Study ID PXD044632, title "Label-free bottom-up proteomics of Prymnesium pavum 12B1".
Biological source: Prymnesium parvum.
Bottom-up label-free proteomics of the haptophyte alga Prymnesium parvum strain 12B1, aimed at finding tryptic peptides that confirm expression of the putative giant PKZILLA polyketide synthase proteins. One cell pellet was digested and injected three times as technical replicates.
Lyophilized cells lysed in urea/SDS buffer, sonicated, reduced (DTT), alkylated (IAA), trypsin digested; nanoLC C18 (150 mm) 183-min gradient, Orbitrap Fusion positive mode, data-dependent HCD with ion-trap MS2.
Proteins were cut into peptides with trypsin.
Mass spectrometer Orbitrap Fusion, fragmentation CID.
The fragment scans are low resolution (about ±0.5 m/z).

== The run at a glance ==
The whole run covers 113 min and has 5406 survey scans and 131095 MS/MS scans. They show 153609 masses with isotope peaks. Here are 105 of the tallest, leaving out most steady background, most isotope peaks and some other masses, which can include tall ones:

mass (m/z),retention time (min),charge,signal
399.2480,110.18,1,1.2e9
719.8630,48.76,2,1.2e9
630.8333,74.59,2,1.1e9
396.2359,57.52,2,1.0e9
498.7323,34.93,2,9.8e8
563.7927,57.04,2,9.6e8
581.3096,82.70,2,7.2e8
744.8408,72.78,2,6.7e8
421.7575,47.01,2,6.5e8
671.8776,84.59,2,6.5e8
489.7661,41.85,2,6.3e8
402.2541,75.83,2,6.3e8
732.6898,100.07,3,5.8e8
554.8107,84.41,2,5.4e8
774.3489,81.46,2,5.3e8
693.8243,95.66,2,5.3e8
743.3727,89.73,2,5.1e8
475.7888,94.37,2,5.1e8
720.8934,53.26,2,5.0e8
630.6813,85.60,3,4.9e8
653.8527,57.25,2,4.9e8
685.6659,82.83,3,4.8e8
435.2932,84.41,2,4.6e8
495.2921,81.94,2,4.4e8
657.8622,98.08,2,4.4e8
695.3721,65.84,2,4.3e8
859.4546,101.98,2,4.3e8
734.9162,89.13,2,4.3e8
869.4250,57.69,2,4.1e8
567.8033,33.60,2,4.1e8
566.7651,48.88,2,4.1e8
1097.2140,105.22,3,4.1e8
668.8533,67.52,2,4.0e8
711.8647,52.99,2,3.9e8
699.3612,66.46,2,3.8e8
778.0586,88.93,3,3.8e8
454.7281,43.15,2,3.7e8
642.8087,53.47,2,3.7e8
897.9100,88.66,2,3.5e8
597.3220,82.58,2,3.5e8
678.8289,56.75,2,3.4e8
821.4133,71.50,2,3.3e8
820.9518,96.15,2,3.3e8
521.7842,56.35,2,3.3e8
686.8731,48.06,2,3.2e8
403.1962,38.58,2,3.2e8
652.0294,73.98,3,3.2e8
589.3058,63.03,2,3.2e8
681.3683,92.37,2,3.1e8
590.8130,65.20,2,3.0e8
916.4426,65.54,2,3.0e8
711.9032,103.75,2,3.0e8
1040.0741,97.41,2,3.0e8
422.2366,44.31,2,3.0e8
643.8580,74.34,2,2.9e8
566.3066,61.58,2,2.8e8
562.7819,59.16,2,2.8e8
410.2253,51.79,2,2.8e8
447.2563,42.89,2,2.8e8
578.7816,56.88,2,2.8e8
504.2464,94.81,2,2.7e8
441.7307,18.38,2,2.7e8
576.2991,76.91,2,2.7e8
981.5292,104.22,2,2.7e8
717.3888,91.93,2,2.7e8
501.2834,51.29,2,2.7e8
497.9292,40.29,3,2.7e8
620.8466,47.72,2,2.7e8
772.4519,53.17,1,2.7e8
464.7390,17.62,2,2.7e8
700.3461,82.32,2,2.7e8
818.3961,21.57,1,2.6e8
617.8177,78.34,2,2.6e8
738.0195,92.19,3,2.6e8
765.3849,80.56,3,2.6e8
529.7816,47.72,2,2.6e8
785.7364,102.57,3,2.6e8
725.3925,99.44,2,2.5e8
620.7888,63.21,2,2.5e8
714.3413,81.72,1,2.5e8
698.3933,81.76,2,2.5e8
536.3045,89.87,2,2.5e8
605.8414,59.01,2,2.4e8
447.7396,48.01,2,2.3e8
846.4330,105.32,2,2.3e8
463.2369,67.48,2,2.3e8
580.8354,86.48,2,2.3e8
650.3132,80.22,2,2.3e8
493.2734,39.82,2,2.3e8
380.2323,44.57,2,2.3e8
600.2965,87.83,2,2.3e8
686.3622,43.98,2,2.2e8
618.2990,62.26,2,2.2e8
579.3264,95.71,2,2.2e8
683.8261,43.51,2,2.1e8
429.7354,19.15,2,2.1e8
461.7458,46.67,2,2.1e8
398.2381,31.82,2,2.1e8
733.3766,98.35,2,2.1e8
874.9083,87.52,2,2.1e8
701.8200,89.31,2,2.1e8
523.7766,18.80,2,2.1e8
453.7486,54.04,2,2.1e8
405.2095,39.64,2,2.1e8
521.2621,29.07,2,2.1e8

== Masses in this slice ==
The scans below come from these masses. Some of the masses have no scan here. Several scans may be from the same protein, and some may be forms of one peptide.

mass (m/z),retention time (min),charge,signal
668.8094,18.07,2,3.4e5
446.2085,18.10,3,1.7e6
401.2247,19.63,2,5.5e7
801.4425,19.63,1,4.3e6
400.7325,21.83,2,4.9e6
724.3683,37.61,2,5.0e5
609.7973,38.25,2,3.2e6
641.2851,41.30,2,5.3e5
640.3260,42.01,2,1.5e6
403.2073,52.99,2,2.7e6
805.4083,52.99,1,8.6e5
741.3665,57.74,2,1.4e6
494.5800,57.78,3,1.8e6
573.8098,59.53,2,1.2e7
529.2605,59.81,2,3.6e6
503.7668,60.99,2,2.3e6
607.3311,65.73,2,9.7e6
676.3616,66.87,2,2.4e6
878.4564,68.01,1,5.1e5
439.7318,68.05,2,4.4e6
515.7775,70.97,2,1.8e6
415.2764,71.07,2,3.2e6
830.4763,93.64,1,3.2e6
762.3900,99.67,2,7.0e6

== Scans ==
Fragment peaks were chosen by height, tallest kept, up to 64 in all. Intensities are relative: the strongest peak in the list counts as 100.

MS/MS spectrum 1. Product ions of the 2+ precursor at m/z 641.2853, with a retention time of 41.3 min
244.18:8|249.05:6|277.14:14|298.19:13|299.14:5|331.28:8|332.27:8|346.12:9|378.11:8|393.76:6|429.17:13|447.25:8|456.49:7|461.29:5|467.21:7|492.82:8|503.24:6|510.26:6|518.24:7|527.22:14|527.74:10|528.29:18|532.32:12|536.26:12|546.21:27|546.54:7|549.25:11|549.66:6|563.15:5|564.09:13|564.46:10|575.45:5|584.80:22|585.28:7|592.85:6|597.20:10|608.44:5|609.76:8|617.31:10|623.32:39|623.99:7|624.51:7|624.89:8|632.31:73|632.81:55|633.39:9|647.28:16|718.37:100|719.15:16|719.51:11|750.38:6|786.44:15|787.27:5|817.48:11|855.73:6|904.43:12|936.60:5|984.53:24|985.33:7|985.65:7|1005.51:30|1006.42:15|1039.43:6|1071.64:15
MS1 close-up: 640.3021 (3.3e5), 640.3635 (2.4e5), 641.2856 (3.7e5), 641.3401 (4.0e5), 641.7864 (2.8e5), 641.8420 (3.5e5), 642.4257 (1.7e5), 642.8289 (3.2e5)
Ion assignments: 346.12 y4+ | 461.29 y5+ +D | 532.32 y6+ +A | 647.28 y7+ +D | 718.37 y8+ +A | 817.48 y9+ +V | 904.43 y10+ +S | 1005.51 y11+ +T | 503.24 y11++ | 277.14 b2+ +FE | 378.11 b3+ +T | 750.38 b7+ | 447.25 b4-H2O+ | 546.21 b5-H2O+ | 617.31 b6-H2O+ | 536.26 a5+ | 632.31 prec-H2O++ | 1006.42 y11+ isotope
Likeliest peptide: FETSVADADGGGR
Confidence in the match: very strong

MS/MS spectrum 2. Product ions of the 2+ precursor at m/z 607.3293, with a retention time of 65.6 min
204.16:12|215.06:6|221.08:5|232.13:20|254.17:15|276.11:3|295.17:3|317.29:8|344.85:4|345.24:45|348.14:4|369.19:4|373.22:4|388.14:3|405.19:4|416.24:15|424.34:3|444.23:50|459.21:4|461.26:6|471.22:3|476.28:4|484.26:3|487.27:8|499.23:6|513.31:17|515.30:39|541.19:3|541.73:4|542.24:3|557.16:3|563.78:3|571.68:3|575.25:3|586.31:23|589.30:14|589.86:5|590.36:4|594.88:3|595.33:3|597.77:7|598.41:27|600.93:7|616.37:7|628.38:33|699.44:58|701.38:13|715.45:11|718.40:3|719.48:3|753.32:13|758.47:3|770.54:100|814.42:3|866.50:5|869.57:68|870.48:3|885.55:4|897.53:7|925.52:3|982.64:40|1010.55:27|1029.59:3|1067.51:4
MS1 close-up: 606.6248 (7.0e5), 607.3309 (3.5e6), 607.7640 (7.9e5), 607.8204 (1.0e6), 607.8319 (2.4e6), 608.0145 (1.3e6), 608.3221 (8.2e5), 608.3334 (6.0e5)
Ion assignments: 513.31 y5+ | 628.38 y6+ +D | 699.44 y7+ +A | 770.54 y8+ +A | 869.57 y9+ +V | 982.64 y10+ +L | 232.13 b2+ +AC[+57.0215] | 345.24 b3+ +L | 444.23 b4+ +V | 515.30 b5+ +A | 586.31 b6+ +A | 701.38 b7+ +D | 897.53 b9+ +PV | 1010.55 b10+ +I | 1067.51 b11+ +G | 487.27 a5+ | 204.16 y2+ or a2+ | 416.24 y4+ or a4+ | 598.41 prec-H2O++ | 870.48 y9+ isotope
Likeliest peptide: AC[+57.0215]LVAADPVIGK
Confidence in the match: very strong

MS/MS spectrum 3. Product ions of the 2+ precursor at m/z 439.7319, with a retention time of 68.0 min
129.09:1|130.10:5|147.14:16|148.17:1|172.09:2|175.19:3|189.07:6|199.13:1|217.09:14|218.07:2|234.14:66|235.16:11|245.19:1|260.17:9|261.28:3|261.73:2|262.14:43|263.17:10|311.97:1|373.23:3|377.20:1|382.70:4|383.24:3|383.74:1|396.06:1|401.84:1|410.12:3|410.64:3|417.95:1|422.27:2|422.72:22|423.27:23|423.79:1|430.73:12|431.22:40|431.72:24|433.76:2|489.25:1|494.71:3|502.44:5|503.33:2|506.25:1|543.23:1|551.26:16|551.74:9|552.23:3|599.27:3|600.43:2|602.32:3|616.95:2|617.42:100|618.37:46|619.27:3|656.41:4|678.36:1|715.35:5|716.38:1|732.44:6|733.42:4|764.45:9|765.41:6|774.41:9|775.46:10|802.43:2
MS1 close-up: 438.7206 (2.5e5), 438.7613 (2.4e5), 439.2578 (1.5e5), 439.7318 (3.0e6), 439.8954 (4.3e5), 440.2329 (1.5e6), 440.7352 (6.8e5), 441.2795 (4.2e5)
Ion assignments: 147.14 y1+ +K | 260.17 y2+ +L | 373.23 y3+ +I | 502.44 y4+ +E | 617.42 y5+ +D | 764.45 y6+ +F | 382.70 y6++ | 262.14 b2+ +NF | 506.25 b4+ +DE | 619.27 b5+ +I | 732.44 b6+ +L | 130.10 y1-NH3+ | 599.27 y5-H2O+ | 602.32 b5-NH3+ | 715.35 b6-NH3+ | 234.14 a2+ | 431.22 prec-H2O++ | 503.33 y4+ isotope | 618.37 y5+ isotope | 716.38 b6-NH3+ isotope
Likeliest peptide: NFDEILK
Confidence in the match: very strong

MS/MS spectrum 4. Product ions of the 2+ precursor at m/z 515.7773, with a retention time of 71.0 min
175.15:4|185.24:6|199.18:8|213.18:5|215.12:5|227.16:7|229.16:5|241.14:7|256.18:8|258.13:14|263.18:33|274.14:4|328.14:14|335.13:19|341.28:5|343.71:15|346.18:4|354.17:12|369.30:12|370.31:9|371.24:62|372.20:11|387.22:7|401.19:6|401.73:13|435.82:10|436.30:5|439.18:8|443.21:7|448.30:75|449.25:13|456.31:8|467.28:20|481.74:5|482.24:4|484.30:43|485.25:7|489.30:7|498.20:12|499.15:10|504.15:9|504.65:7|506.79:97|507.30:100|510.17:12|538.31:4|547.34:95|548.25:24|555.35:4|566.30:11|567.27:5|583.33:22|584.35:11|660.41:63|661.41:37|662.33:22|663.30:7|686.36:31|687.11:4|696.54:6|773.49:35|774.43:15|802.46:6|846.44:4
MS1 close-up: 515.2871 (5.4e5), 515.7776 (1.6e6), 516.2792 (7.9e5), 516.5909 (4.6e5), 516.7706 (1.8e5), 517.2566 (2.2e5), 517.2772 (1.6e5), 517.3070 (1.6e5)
Ion assignments: 175.15 y1+ +R | 335.13 y2+ +C[+57.0215] | 448.30 y3+ +L | 547.34 y4+ +V | 660.41 y5+ +L | 773.49 y6+ +I | 435.82 y7++ +P | 258.13 b2+ +C[+57.0215]P | 371.24 b3+ +I | 484.30 b4+ +L | 583.33 b5+ +V | 696.54 b6+ +L | 354.17 b3-NH3+ | 456.31 a4+ | 555.35 a5+ | 506.79 prec-H2O++ | 372.20 b3+ isotope | 449.25 y3+ isotope | 485.25 b4+ isotope | 548.25 y4+ isotope | 584.35 b5+ isotope | 774.43 y6+ isotope
Likeliest peptide: C[+57.0215]PILVLC[+57.0215]R
Confidence in the match: very strong

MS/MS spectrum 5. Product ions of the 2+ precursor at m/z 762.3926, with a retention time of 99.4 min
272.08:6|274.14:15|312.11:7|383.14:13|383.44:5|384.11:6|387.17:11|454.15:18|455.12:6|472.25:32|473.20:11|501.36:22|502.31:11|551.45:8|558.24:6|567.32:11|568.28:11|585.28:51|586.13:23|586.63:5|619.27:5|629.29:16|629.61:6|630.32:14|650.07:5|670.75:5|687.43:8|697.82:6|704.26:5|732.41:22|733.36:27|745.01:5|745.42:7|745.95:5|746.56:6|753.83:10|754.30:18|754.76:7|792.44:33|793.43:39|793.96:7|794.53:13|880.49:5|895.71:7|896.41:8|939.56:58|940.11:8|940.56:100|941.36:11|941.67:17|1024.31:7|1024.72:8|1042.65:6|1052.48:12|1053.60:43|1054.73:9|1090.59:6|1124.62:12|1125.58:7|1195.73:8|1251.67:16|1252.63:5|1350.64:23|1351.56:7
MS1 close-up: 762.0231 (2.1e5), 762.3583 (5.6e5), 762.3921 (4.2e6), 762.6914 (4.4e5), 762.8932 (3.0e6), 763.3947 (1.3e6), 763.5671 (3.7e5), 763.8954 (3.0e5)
Ion assignments: 274.14 y2+ +VR | 387.17 y3+ +L | 501.36 y4+ +N | 629.29 y5+ +Q | 792.44 y6+ +Y | 939.56 y7+ +F | 1052.48 y8+ +I | 697.82 y12++ | 472.25 b5+ | 585.28 b6+ +I | 732.41 b7+ +F | 312.11 b3-H2O+ | 383.14 b4-H2O+ | 454.15 b5-H2O+ | 567.32 b6-H2O+ | 455.12 b5-H2O+ isotope | 473.20 b5+ isotope | 586.13 b6+ isotope
Likeliest peptide: EAEAAIFYQNLVR
Confidence in the match: very strong

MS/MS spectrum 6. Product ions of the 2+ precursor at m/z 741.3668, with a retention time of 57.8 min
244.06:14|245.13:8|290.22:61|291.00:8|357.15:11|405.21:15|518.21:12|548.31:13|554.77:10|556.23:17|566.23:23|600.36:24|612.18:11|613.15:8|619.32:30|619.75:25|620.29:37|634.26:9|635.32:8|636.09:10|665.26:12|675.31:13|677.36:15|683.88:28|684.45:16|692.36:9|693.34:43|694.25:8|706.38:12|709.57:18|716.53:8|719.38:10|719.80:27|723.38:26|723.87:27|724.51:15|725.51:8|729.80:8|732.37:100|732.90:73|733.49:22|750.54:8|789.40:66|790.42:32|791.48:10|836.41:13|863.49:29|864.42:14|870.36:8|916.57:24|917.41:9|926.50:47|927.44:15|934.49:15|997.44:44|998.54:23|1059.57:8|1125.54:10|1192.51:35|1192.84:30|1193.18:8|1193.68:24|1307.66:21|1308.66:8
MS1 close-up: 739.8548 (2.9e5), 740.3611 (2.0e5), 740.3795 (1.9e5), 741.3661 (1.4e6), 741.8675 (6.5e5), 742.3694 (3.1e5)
Ion assignments: 290.22 y2+ +DR | 405.21 y3+ +D | 518.21 y4+ +I | 619.32 y5+ +T | 789.40 y7+ +GI | 926.50 y8+ +H | 997.44 y9+ +A | 1125.54 y10+ +Q | 620.29 y11++ +L | 683.88 y12++ +Q | 244.06 b2+ +DQ | 357.15 b3+ +L | 556.23 b5+ +QA | 693.34 b6+ +H | 863.49 b8+ +GI | 1192.51 b11+ +TID | 1307.66 b12+ +D | 675.31 b6-H2O+ | 1059.57 b10-H2O+ | 694.25 b6+ isotope | 790.42 y7+ isotope | 864.42 b8+ isotope | 927.44 y8+ isotope | 998.54 y9+ isotope | 1308.66 b12+ isotope
Likeliest peptide: DQLQAHGITIDDR
Confidence in the match: very strong

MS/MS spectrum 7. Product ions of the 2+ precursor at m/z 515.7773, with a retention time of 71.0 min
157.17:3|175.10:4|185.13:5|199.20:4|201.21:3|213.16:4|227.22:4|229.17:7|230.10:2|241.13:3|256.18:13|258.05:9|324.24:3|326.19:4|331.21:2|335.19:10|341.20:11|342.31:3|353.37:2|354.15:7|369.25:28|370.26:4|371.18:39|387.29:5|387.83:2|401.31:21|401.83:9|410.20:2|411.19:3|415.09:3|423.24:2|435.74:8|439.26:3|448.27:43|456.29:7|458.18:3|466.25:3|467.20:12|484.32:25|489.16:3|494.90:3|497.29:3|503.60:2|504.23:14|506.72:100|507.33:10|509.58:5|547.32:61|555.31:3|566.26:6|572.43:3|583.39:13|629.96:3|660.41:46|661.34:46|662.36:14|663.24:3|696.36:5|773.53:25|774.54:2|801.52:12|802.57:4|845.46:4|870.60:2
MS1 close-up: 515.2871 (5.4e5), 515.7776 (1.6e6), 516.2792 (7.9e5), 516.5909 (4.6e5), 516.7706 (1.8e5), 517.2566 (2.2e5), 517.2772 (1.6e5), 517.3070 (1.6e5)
The same precursor as scan 4 and at about the same time. Shared peaks include that scan's b6+, y1+, y2+, y3+, y4+, y5+, y6+ and y7++.
Ion assignments: 175.10 y1+ +R | 335.19 y2+ +C[+57.0215] | 448.27 y3+ +L | 547.32 y4+ +V | 660.41 y5+ +L | 773.53 y6+ +I | 387.29 y6++ | 870.60 y7+ +P | 435.74 y7++ | 258.05 b2+ +C[+57.0215]P | 371.18 b3+ +I | 484.32 b4+ +L | 583.39 b5+ +V | 696.36 b6+ +L | 157.17 y1-H2O+ | 466.25 b4-H2O+ | 456.29 a4+ | 506.72 prec-H2O++ | 774.54 y6+ isotope
Likeliest peptide: C[+57.0215]PILVLC[+57.0215]R
Confidence in the match: very strong

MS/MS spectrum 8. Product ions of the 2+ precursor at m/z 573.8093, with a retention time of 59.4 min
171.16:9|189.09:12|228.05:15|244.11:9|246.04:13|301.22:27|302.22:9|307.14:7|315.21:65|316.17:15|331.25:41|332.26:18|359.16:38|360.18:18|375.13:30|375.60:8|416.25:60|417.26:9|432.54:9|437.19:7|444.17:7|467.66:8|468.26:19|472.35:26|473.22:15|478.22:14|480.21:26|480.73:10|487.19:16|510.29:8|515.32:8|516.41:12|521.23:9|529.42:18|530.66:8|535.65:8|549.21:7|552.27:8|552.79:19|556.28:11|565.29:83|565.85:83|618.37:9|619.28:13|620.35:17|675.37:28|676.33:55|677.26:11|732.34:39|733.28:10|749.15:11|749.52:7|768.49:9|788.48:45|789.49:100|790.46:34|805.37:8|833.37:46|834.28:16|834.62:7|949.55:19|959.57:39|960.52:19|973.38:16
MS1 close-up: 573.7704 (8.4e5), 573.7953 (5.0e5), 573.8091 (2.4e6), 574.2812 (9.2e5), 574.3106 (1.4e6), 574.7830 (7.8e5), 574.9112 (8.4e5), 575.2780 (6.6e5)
Ion assignments: 244.11 y2+ +PK | 301.22 y3+ +G | 515.32 y5+ +TI | 675.37 y6+ +C[+57.0215] | 788.48 y7+ +I | 189.09 b2+ +ST | 246.04 b3+ +G | 359.16 b4+ +I | 472.35 b5+ +I | 171.16 b2-H2O+ | 228.05 b3-H2O+ | 331.25 a4+
Likeliest peptide: STGIIC[+57.0215]TIGPK
Confidence in the match: very strong

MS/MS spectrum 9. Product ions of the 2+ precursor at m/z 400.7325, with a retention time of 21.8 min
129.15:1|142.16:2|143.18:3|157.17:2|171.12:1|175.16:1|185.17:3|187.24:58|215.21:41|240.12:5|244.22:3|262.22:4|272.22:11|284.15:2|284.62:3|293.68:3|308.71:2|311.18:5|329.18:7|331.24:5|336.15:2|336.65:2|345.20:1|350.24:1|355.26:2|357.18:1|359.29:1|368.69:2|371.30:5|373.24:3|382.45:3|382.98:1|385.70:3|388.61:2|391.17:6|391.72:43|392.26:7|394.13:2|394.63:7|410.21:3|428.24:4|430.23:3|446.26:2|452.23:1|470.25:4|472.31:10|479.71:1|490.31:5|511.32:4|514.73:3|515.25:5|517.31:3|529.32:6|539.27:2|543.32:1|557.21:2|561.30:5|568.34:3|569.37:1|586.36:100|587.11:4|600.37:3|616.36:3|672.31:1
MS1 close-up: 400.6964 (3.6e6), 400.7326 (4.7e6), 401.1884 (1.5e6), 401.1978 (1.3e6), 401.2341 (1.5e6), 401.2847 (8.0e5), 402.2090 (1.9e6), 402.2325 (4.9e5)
Ion assignments: 272.22 y2+ +PR | 371.30 y3+ +V | 472.31 y4+ +T | 586.36 y5+ +N | 215.21 b2+ +TI | 329.18 b3+ +N | 430.23 b4+ +T | 529.32 b5+ +V | 568.34 y5-H2O+ | 311.18 b3-H2O+ | 511.32 b5-H2O+ | 187.24 a2+ | 391.72 prec-H2O++
Likeliest peptide: TINTVPR
Confidence in the match: very strong

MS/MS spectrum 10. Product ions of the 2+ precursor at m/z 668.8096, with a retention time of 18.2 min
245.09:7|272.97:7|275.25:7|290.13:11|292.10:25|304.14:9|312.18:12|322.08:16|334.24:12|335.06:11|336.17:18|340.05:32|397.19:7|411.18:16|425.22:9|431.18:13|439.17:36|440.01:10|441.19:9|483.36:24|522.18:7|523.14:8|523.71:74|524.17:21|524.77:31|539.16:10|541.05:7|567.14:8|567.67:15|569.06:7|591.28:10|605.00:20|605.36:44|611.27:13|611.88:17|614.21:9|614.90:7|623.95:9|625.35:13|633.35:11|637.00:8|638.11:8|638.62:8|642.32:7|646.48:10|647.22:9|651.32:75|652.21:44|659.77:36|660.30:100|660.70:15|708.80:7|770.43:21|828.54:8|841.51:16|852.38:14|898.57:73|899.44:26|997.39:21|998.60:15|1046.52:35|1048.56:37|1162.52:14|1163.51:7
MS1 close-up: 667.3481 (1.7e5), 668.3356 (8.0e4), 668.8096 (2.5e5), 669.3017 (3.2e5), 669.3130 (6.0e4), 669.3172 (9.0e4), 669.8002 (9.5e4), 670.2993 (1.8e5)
Ion assignments: 425.22 y3+ +LHR | 539.16 y4+ +N | 770.43 y6+ +AC[+57.0215] | 841.51 y7+ +A | 898.57 y8+ +G | 997.39 y9+ +V | 611.27 y11++ +SH | 340.05 b3+ +DSH | 439.17 b4+ +V | 567.14 b6+ +GA | 638.11 b7+ +A | 1162.52 b11+ | 522.18 y4-NH3+ | 322.08 b3-H2O+ | 411.18 a4+ | 312.18 y2+ or a3+ | 660.30 prec-H2O++ | 440.01 b4+ isotope | 899.44 y8+ isotope | 1163.51 b11+ isotope
Likeliest peptide: DSHVGAAC[+57.0215]NLHR
Confidence in the match: very strong

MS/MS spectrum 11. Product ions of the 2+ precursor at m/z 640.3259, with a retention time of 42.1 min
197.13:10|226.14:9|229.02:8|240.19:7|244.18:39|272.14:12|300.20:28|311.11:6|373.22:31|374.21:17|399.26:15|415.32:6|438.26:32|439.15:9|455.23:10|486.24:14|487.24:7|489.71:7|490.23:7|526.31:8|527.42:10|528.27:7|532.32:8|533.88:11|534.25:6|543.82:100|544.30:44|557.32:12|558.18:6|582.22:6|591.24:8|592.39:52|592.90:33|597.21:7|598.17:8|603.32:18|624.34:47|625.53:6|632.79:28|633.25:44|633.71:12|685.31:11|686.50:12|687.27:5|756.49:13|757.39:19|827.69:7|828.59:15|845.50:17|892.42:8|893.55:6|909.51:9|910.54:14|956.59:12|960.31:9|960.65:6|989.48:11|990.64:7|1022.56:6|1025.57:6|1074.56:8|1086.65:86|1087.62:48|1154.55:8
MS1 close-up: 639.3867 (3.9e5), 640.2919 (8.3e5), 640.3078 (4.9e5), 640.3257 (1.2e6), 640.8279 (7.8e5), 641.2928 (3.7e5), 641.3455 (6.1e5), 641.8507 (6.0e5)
Ion assignments: -
Likeliest peptide: no peptide assigned

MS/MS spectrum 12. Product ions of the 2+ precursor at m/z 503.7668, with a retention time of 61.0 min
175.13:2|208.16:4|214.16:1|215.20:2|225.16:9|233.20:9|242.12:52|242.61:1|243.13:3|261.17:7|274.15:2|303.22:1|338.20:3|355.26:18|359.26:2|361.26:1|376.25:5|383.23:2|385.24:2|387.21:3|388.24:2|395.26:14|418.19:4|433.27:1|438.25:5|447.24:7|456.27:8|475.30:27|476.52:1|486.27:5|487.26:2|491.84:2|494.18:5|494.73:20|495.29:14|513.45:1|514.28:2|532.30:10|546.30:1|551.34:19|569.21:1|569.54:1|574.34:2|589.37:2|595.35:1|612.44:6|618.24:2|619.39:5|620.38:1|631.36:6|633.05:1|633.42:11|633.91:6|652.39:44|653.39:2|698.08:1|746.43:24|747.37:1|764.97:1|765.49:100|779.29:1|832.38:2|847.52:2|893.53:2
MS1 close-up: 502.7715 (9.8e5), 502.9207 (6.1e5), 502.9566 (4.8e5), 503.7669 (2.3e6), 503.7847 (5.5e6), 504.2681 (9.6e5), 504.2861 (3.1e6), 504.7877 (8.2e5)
Ion assignments: 274.15 y2+ +VR | 418.19 y4+ +GS | 475.30 y5+ +G | 574.34 y6+ +V | 631.36 y7+ +G | 746.43 y8+ +D | 893.53 y9+ +F | 447.24 y9++ | 261.17 b2+ +LF | 376.25 b3+ +D | 532.30 b5+ +GV | 438.25 y9-H2O++ | 233.20 a2+ | 494.73 prec-H2O++ | 747.37 y8+ isotope
Likeliest peptide: LFDGVGGSVR
Confidence in the match: very strong

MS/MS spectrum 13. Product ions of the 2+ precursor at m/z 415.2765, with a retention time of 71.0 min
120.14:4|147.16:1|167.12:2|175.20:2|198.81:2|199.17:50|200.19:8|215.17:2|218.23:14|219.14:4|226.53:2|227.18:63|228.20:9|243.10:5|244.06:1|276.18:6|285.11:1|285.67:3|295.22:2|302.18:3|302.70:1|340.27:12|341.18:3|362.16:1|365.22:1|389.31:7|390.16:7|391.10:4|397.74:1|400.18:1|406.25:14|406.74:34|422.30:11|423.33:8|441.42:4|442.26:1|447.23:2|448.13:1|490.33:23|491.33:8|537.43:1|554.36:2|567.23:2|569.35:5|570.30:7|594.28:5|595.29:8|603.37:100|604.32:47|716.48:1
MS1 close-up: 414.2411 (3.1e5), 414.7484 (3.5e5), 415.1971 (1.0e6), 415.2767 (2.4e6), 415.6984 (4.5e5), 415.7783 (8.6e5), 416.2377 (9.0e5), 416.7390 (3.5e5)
Ion assignments: 276.18 y2+ +TR | 389.31 y3+ +L | 490.33 y4+ +T | 603.37 y5+ +I | 302.18 y5++ | 227.18 b2+ +LI | 340.27 b3+ +I | 441.42 b4+ +T | 554.36 b5+ +L | 199.17 a2+ | 406.74 prec-H2O++ | 442.26 b4+ isotope | 491.33 y4+ isotope | 604.32 y5+ isotope
Likeliest peptide: LIITLTR
Confidence in the match: very strong

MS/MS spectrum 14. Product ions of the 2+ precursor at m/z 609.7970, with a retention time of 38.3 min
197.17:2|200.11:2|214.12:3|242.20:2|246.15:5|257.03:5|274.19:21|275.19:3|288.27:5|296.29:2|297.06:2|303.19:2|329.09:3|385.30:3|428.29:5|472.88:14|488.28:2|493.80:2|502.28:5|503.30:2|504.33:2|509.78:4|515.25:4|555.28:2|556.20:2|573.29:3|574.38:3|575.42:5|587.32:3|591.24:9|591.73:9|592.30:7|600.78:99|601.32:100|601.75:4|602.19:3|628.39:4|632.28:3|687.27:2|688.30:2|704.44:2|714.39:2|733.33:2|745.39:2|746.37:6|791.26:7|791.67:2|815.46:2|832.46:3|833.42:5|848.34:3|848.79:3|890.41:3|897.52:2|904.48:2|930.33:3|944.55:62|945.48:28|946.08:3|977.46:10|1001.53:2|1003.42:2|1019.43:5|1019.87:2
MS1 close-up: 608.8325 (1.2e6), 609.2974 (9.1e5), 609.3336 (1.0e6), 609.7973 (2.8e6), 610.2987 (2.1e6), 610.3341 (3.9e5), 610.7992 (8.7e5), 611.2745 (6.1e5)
Ion assignments: 246.15 y2+ +AR | 488.28 y4+ +EL | 575.42 y5+ +S | 704.44 y6+ +E | 791.26 y7+ +S | 890.41 y8+ +V | 1019.43 y9+ +E | 200.11 b2+ +AQ | 329.09 b3+ +E | 428.29 b4+ +V | 515.25 b5+ +S | 687.27 y6-NH3+ | 1001.53 y9-H2O+ | 714.39 b7-NH3+ | 600.78 prec-H2O++
Likeliest peptide: AQEVSESELAR
Confidence in the match: strong

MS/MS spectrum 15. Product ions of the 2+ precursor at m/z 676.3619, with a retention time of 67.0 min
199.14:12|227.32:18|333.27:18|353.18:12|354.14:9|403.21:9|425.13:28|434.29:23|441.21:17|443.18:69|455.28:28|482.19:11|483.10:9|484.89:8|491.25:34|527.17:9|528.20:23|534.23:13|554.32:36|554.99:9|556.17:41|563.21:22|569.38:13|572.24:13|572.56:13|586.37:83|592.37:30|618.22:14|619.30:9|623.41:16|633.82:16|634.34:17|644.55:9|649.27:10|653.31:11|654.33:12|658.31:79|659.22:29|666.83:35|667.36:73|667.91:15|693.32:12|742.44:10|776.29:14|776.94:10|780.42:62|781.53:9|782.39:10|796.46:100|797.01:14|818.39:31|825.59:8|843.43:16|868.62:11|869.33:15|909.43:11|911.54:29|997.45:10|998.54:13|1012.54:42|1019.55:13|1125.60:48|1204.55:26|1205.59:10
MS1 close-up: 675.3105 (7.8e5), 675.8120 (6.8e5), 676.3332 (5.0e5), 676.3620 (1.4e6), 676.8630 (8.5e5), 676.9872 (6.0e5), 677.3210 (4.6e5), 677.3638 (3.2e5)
Ion assignments: 333.27 y3+ +SAR | 434.29 y4+ +T | 491.25 y5+ +G | 592.37 y6+ +T | 693.32 y7+ +T | 780.42 y8+ +S | 911.54 y9+ +M | 1012.54 y10+ +T | 1125.60 y11+ +I | 227.32 b2+ +LI | 441.21 b4+ +IT | 1019.55 b10+ | 742.44 b7-H2O+ | 843.43 b8-H2O+ | 199.14 a2+ | 554.32 b5-H2O+ or y11-H2O++ | 667.36 prec-H2O++ | 781.53 y8+ isotope
Likeliest peptide: LIITMSTTGTSAR
Confidence in the match: very strong

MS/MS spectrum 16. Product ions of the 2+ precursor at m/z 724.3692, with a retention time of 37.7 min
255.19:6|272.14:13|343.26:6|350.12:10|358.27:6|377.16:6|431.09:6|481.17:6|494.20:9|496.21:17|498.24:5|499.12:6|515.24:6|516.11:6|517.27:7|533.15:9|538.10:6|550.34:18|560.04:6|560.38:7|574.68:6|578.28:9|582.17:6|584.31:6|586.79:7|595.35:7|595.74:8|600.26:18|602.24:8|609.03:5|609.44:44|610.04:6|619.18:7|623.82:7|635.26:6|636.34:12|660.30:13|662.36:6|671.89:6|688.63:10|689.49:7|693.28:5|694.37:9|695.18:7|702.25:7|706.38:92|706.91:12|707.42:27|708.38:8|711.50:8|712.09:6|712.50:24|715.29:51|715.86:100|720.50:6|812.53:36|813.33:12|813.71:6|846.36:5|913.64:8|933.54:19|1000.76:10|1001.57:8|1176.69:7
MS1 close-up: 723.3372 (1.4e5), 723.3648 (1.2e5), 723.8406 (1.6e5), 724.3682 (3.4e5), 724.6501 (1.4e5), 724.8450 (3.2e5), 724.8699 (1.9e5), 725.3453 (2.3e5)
Ion assignments: 272.14 y2+ +PR | 343.26 y3+ +A | 515.24 y5+ +TA | 602.24 y6+ +S | 812.53 y8+ +PI | 913.64 y9+ +T | 1000.76 y10+ +S | 636.34 b7+ | 846.36 b9+ +PI | 933.54 b10+ +S | 1176.69 b13+ +TAA | 255.19 y2-NH3+ | 498.24 y5-NH3+ | 584.31 y6-H2O+ | 517.27 b6-H2O+ | 715.86 prec-H2O++ | 813.33 y8+ isotope | 1001.57 y10+ isotope
Likeliest peptide: ASTSTSTPISTAAPR
Confidence in the match: very strong

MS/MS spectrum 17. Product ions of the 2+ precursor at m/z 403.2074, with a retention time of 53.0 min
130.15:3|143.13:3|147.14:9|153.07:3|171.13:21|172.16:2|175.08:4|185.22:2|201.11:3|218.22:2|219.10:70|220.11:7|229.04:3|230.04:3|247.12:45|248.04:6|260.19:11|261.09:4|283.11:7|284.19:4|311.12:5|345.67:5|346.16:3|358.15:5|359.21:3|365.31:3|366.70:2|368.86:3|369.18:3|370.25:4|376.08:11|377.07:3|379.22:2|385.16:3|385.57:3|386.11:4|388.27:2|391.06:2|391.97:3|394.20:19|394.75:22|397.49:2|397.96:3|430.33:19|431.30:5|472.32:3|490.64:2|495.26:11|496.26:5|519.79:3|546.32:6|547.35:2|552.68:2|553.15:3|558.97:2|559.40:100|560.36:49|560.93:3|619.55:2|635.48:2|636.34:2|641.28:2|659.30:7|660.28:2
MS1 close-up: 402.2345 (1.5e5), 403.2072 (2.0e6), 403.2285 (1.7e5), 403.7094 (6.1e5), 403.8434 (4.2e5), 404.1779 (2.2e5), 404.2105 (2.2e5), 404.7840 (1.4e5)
Ion assignments: 147.14 y1+ +K | 260.19 y2+ +L | 430.33 y4+ +AV | 559.40 y5+ +E | 247.12 b2+ +DM | 376.08 b3+ +E | 546.32 b5+ +AV | 659.30 b6+ +L | 130.15 y1-NH3+ | 229.04 b2-H2O+ | 358.15 b3-H2O+ | 641.28 b6-H2O+ | 219.10 a2+ | 394.20 prec-H2O++ | 377.07 b3+ isotope | 431.30 y4+ isotope | 547.35 b5+ isotope | 560.36 y5+ isotope | 660.28 b6+ isotope
Likeliest peptide: DMEAVLK
Confidence in the match: very strong

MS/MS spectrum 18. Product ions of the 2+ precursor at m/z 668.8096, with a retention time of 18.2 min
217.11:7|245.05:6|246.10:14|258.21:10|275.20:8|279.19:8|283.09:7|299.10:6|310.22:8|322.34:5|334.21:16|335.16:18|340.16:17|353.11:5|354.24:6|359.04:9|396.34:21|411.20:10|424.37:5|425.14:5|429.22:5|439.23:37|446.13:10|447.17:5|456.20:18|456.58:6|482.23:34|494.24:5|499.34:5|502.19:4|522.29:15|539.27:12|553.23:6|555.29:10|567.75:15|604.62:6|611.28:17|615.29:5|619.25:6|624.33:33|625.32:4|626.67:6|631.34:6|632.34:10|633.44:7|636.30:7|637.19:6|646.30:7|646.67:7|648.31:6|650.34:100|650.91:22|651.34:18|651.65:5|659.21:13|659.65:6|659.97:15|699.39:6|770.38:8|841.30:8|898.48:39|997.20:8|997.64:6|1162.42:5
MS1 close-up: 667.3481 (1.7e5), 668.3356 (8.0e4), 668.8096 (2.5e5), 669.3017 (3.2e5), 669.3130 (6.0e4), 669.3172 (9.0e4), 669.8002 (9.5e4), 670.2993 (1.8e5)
The same precursor as scan 10 and at about the same time. Shared peaks include that scan's b3+, b4+, b11+, y4+, y7+, y8+ and y11++.
Ion assignments: 539.27 y4+ | 699.39 y5+ +C[+57.0215] | 841.30 y7+ +AA | 898.48 y8+ +G | 499.34 y9++ +V | 567.75 y10++ +H | 611.28 y11++ +S | 340.16 b3+ +DSH | 439.23 b4+ +V | 1162.42 b11+ | 522.29 y4-NH3+ | 411.20 a4+ | 659.97 prec-H2O++
Likeliest peptide: DSHVGAAC[+57.0215]NLHR
Confidence in the match: very strong

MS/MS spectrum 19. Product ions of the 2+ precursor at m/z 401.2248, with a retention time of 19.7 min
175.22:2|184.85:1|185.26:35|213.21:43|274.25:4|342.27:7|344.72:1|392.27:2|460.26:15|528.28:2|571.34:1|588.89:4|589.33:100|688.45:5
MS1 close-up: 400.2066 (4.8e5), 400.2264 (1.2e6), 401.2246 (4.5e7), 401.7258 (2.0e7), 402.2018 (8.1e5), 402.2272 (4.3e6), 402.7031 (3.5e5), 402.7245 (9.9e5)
Ion assignments: 175.22 y1+ +R | 274.25 y2+ +V | 460.26 y4+ +GE | 589.33 y5+ +E | 688.45 y6+ +V | 213.21 b2+ +IV | 342.27 b3+ +E | 528.28 b5+ +GE | 571.34 y5-H2O+ | 185.26 a2+ | 392.27 prec-H2O++
Likeliest peptide: IVEGEVR
Confidence in the match: strong

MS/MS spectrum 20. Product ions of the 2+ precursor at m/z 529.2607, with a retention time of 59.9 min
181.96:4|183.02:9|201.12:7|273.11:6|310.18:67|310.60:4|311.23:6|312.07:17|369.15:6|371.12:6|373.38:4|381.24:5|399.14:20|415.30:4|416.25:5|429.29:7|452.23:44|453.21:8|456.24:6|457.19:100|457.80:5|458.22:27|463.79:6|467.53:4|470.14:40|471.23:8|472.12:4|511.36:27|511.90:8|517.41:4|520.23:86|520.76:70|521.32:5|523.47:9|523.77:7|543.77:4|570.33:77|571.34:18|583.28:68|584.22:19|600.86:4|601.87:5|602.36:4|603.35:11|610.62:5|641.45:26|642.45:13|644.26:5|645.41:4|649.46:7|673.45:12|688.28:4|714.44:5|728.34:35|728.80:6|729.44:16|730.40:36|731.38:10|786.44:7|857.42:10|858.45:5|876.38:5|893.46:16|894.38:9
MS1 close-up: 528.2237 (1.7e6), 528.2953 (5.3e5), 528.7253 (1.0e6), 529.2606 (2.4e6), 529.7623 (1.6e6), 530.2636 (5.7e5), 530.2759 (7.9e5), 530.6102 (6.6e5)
Ion assignments: 310.18 y2+ +YK | 457.19 y3+ +F | 570.33 y4+ +L | 641.45 y5+ +A | 728.34 y6+ +S | 857.42 y7+ +E | 429.29 y7++ | 201.12 b2+ +EA | 183.02 b2-H2O+ | 312.07 b3-H2O+ | 399.14 b4-H2O+ | 470.14 b5-H2O+ | 583.28 b6-H2O+ | 730.40 b7-H2O+ | 893.46 b8-H2O+ | 520.23 prec-H2O++ | 471.23 b5-H2O+ isotope | 571.34 y4+ isotope | 584.22 b6-H2O+ isotope | 642.45 y5+ isotope | 731.38 b7-H2O+ isotope | 858.45 y7+ isotope | 894.38 b8-H2O+ isotope
Likeliest peptide: EAESALFYK
Confidence in the match: very strong

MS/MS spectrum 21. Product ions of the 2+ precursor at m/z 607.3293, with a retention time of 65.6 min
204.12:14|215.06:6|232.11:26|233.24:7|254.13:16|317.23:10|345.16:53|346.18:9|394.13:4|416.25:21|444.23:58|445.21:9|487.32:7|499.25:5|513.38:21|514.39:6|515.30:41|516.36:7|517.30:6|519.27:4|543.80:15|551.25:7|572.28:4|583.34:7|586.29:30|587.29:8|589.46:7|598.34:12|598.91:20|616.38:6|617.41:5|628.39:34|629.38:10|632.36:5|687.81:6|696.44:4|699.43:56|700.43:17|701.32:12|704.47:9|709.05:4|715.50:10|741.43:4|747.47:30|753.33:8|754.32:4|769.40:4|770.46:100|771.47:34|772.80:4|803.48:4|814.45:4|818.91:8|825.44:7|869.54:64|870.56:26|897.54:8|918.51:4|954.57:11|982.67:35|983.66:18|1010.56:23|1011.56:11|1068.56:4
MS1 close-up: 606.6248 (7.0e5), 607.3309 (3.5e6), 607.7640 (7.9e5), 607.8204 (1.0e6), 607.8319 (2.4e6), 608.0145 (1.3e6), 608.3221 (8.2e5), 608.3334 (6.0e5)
The same precursor as scan 2 and at about the same time. Shared peaks include scan 2's b9+, b10+, y5+, y6+, y7+, y8+, y9+ and y10+.
Ion assignments: 513.38 y5+ | 628.39 y6+ +D | 699.43 y7+ +A | 770.46 y8+ +A | 869.54 y9+ +V | 982.67 y10+ +L | 232.11 b2+ +AC[+57.0215] | 345.16 b3+ +L | 444.23 b4+ +V | 515.30 b5+ +A | 586.29 b6+ +A | 897.54 b9+ +DPV | 1010.56 b10+ +I | 215.06 b2-NH3+ | 487.32 a5+ | 204.12 y2+ or a2+ | 317.23 y3+ or a3+ | 416.25 y4+ or a4+ | 598.34 prec-H2O++ | 445.21 b4+ isotope | 514.39 y5+ isotope | 516.36 b5+ isotope | 587.29 b6+ isotope | 629.38 y6+ isotope | 700.43 y7+ isotope | 771.47 y8+ isotope | 870.56 y9+ isotope | 983.66 y10+ isotope | 1011.56 b10+ isotope
Likeliest peptide: AC[+57.0215]LVAADPVIGK
Confidence in the match: very strong

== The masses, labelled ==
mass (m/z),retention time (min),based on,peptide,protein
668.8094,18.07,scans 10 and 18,DSHVGAAC[+57.0215]NLHR,Pyruvate kinase (A0AB34IXT3)
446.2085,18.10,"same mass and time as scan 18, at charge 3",DSHVGAAC[+57.0215]NLHR,Pyruvate kinase (A0AB34IXT3)
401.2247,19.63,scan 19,IVEGEVR,-
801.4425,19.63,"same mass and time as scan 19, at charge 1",IVEGEVR,-
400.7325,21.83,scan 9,TINTVPR,Pyruvate kinase (A0AB34IXT3)
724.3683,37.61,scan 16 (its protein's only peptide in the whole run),ASTSTSTPISTAAPR,U-box domain-containing protein (A0AB34K0I7) (rests on one peptide)
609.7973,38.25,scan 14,AQEVSESELAR,C3H1-type domain-containing protein (A0AB34J6P6)
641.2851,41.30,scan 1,FETSVADADGGGR,diacylglycerol O-acyltransferase (A0AB34J5B1)
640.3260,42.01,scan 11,unknown,-
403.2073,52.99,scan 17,DMEAVLK,Pyruvate kinase (A0AB34IXT3)
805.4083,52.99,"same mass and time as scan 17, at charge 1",DMEAVLK,Pyruvate kinase (A0AB34IXT3)
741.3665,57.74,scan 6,DQLQAHGITIDDR,RRM domain-containing protein (A0AB34IBY3)
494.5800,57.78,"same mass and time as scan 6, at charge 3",DQLQAHGITIDDR,RRM domain-containing protein (A0AB34IBY3)
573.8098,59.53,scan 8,STGIIC[+57.0215]TIGPK,Pyruvate kinase (A0AB34IXT3)
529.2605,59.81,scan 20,EAESALFYK,Pyruvate kinase (A0AB34IXT3)
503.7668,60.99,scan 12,LFDGVGGSVR,SMP-30/Gluconolactonase/LRE-like region domain-containing protein (A0AB34K8G5)
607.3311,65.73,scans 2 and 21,AC[+57.0215]LVAADPVIGK,Pyruvate kinase (A0AB34IXT3)
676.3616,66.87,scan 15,LIITMSTTGTSAR,Pyruvate kinase (A0AB34IXT3)
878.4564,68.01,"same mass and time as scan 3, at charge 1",NFDEILK,Pyruvate kinase (A0AB34IXT3)
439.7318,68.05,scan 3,NFDEILK,Pyruvate kinase (A0AB34IXT3)
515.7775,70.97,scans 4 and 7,C[+57.0215]PILVLC[+57.0215]R,Pyruvate kinase (A0AB34IXT3)
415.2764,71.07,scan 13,LIITLTR,Pyruvate kinase (A0AB34IXT3)
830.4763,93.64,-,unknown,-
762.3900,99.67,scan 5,EAEAAIFYQNLVR,Pyruvate kinase (A0AB34IXT3)

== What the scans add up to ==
- Scans 2, 3, 4, 5, 7, 8, 9, 10, 13, 15, 17, 18, 20 and 21: 11 peptides of Pyruvate kinase (AB1Y20_006567, A0AB34IXT3). These scans cover residues 49-59, 260-271, 287-293, 392-400, 435-447, 456-475, 550-556, 954-973 and 997-1003 of its 1100 residues.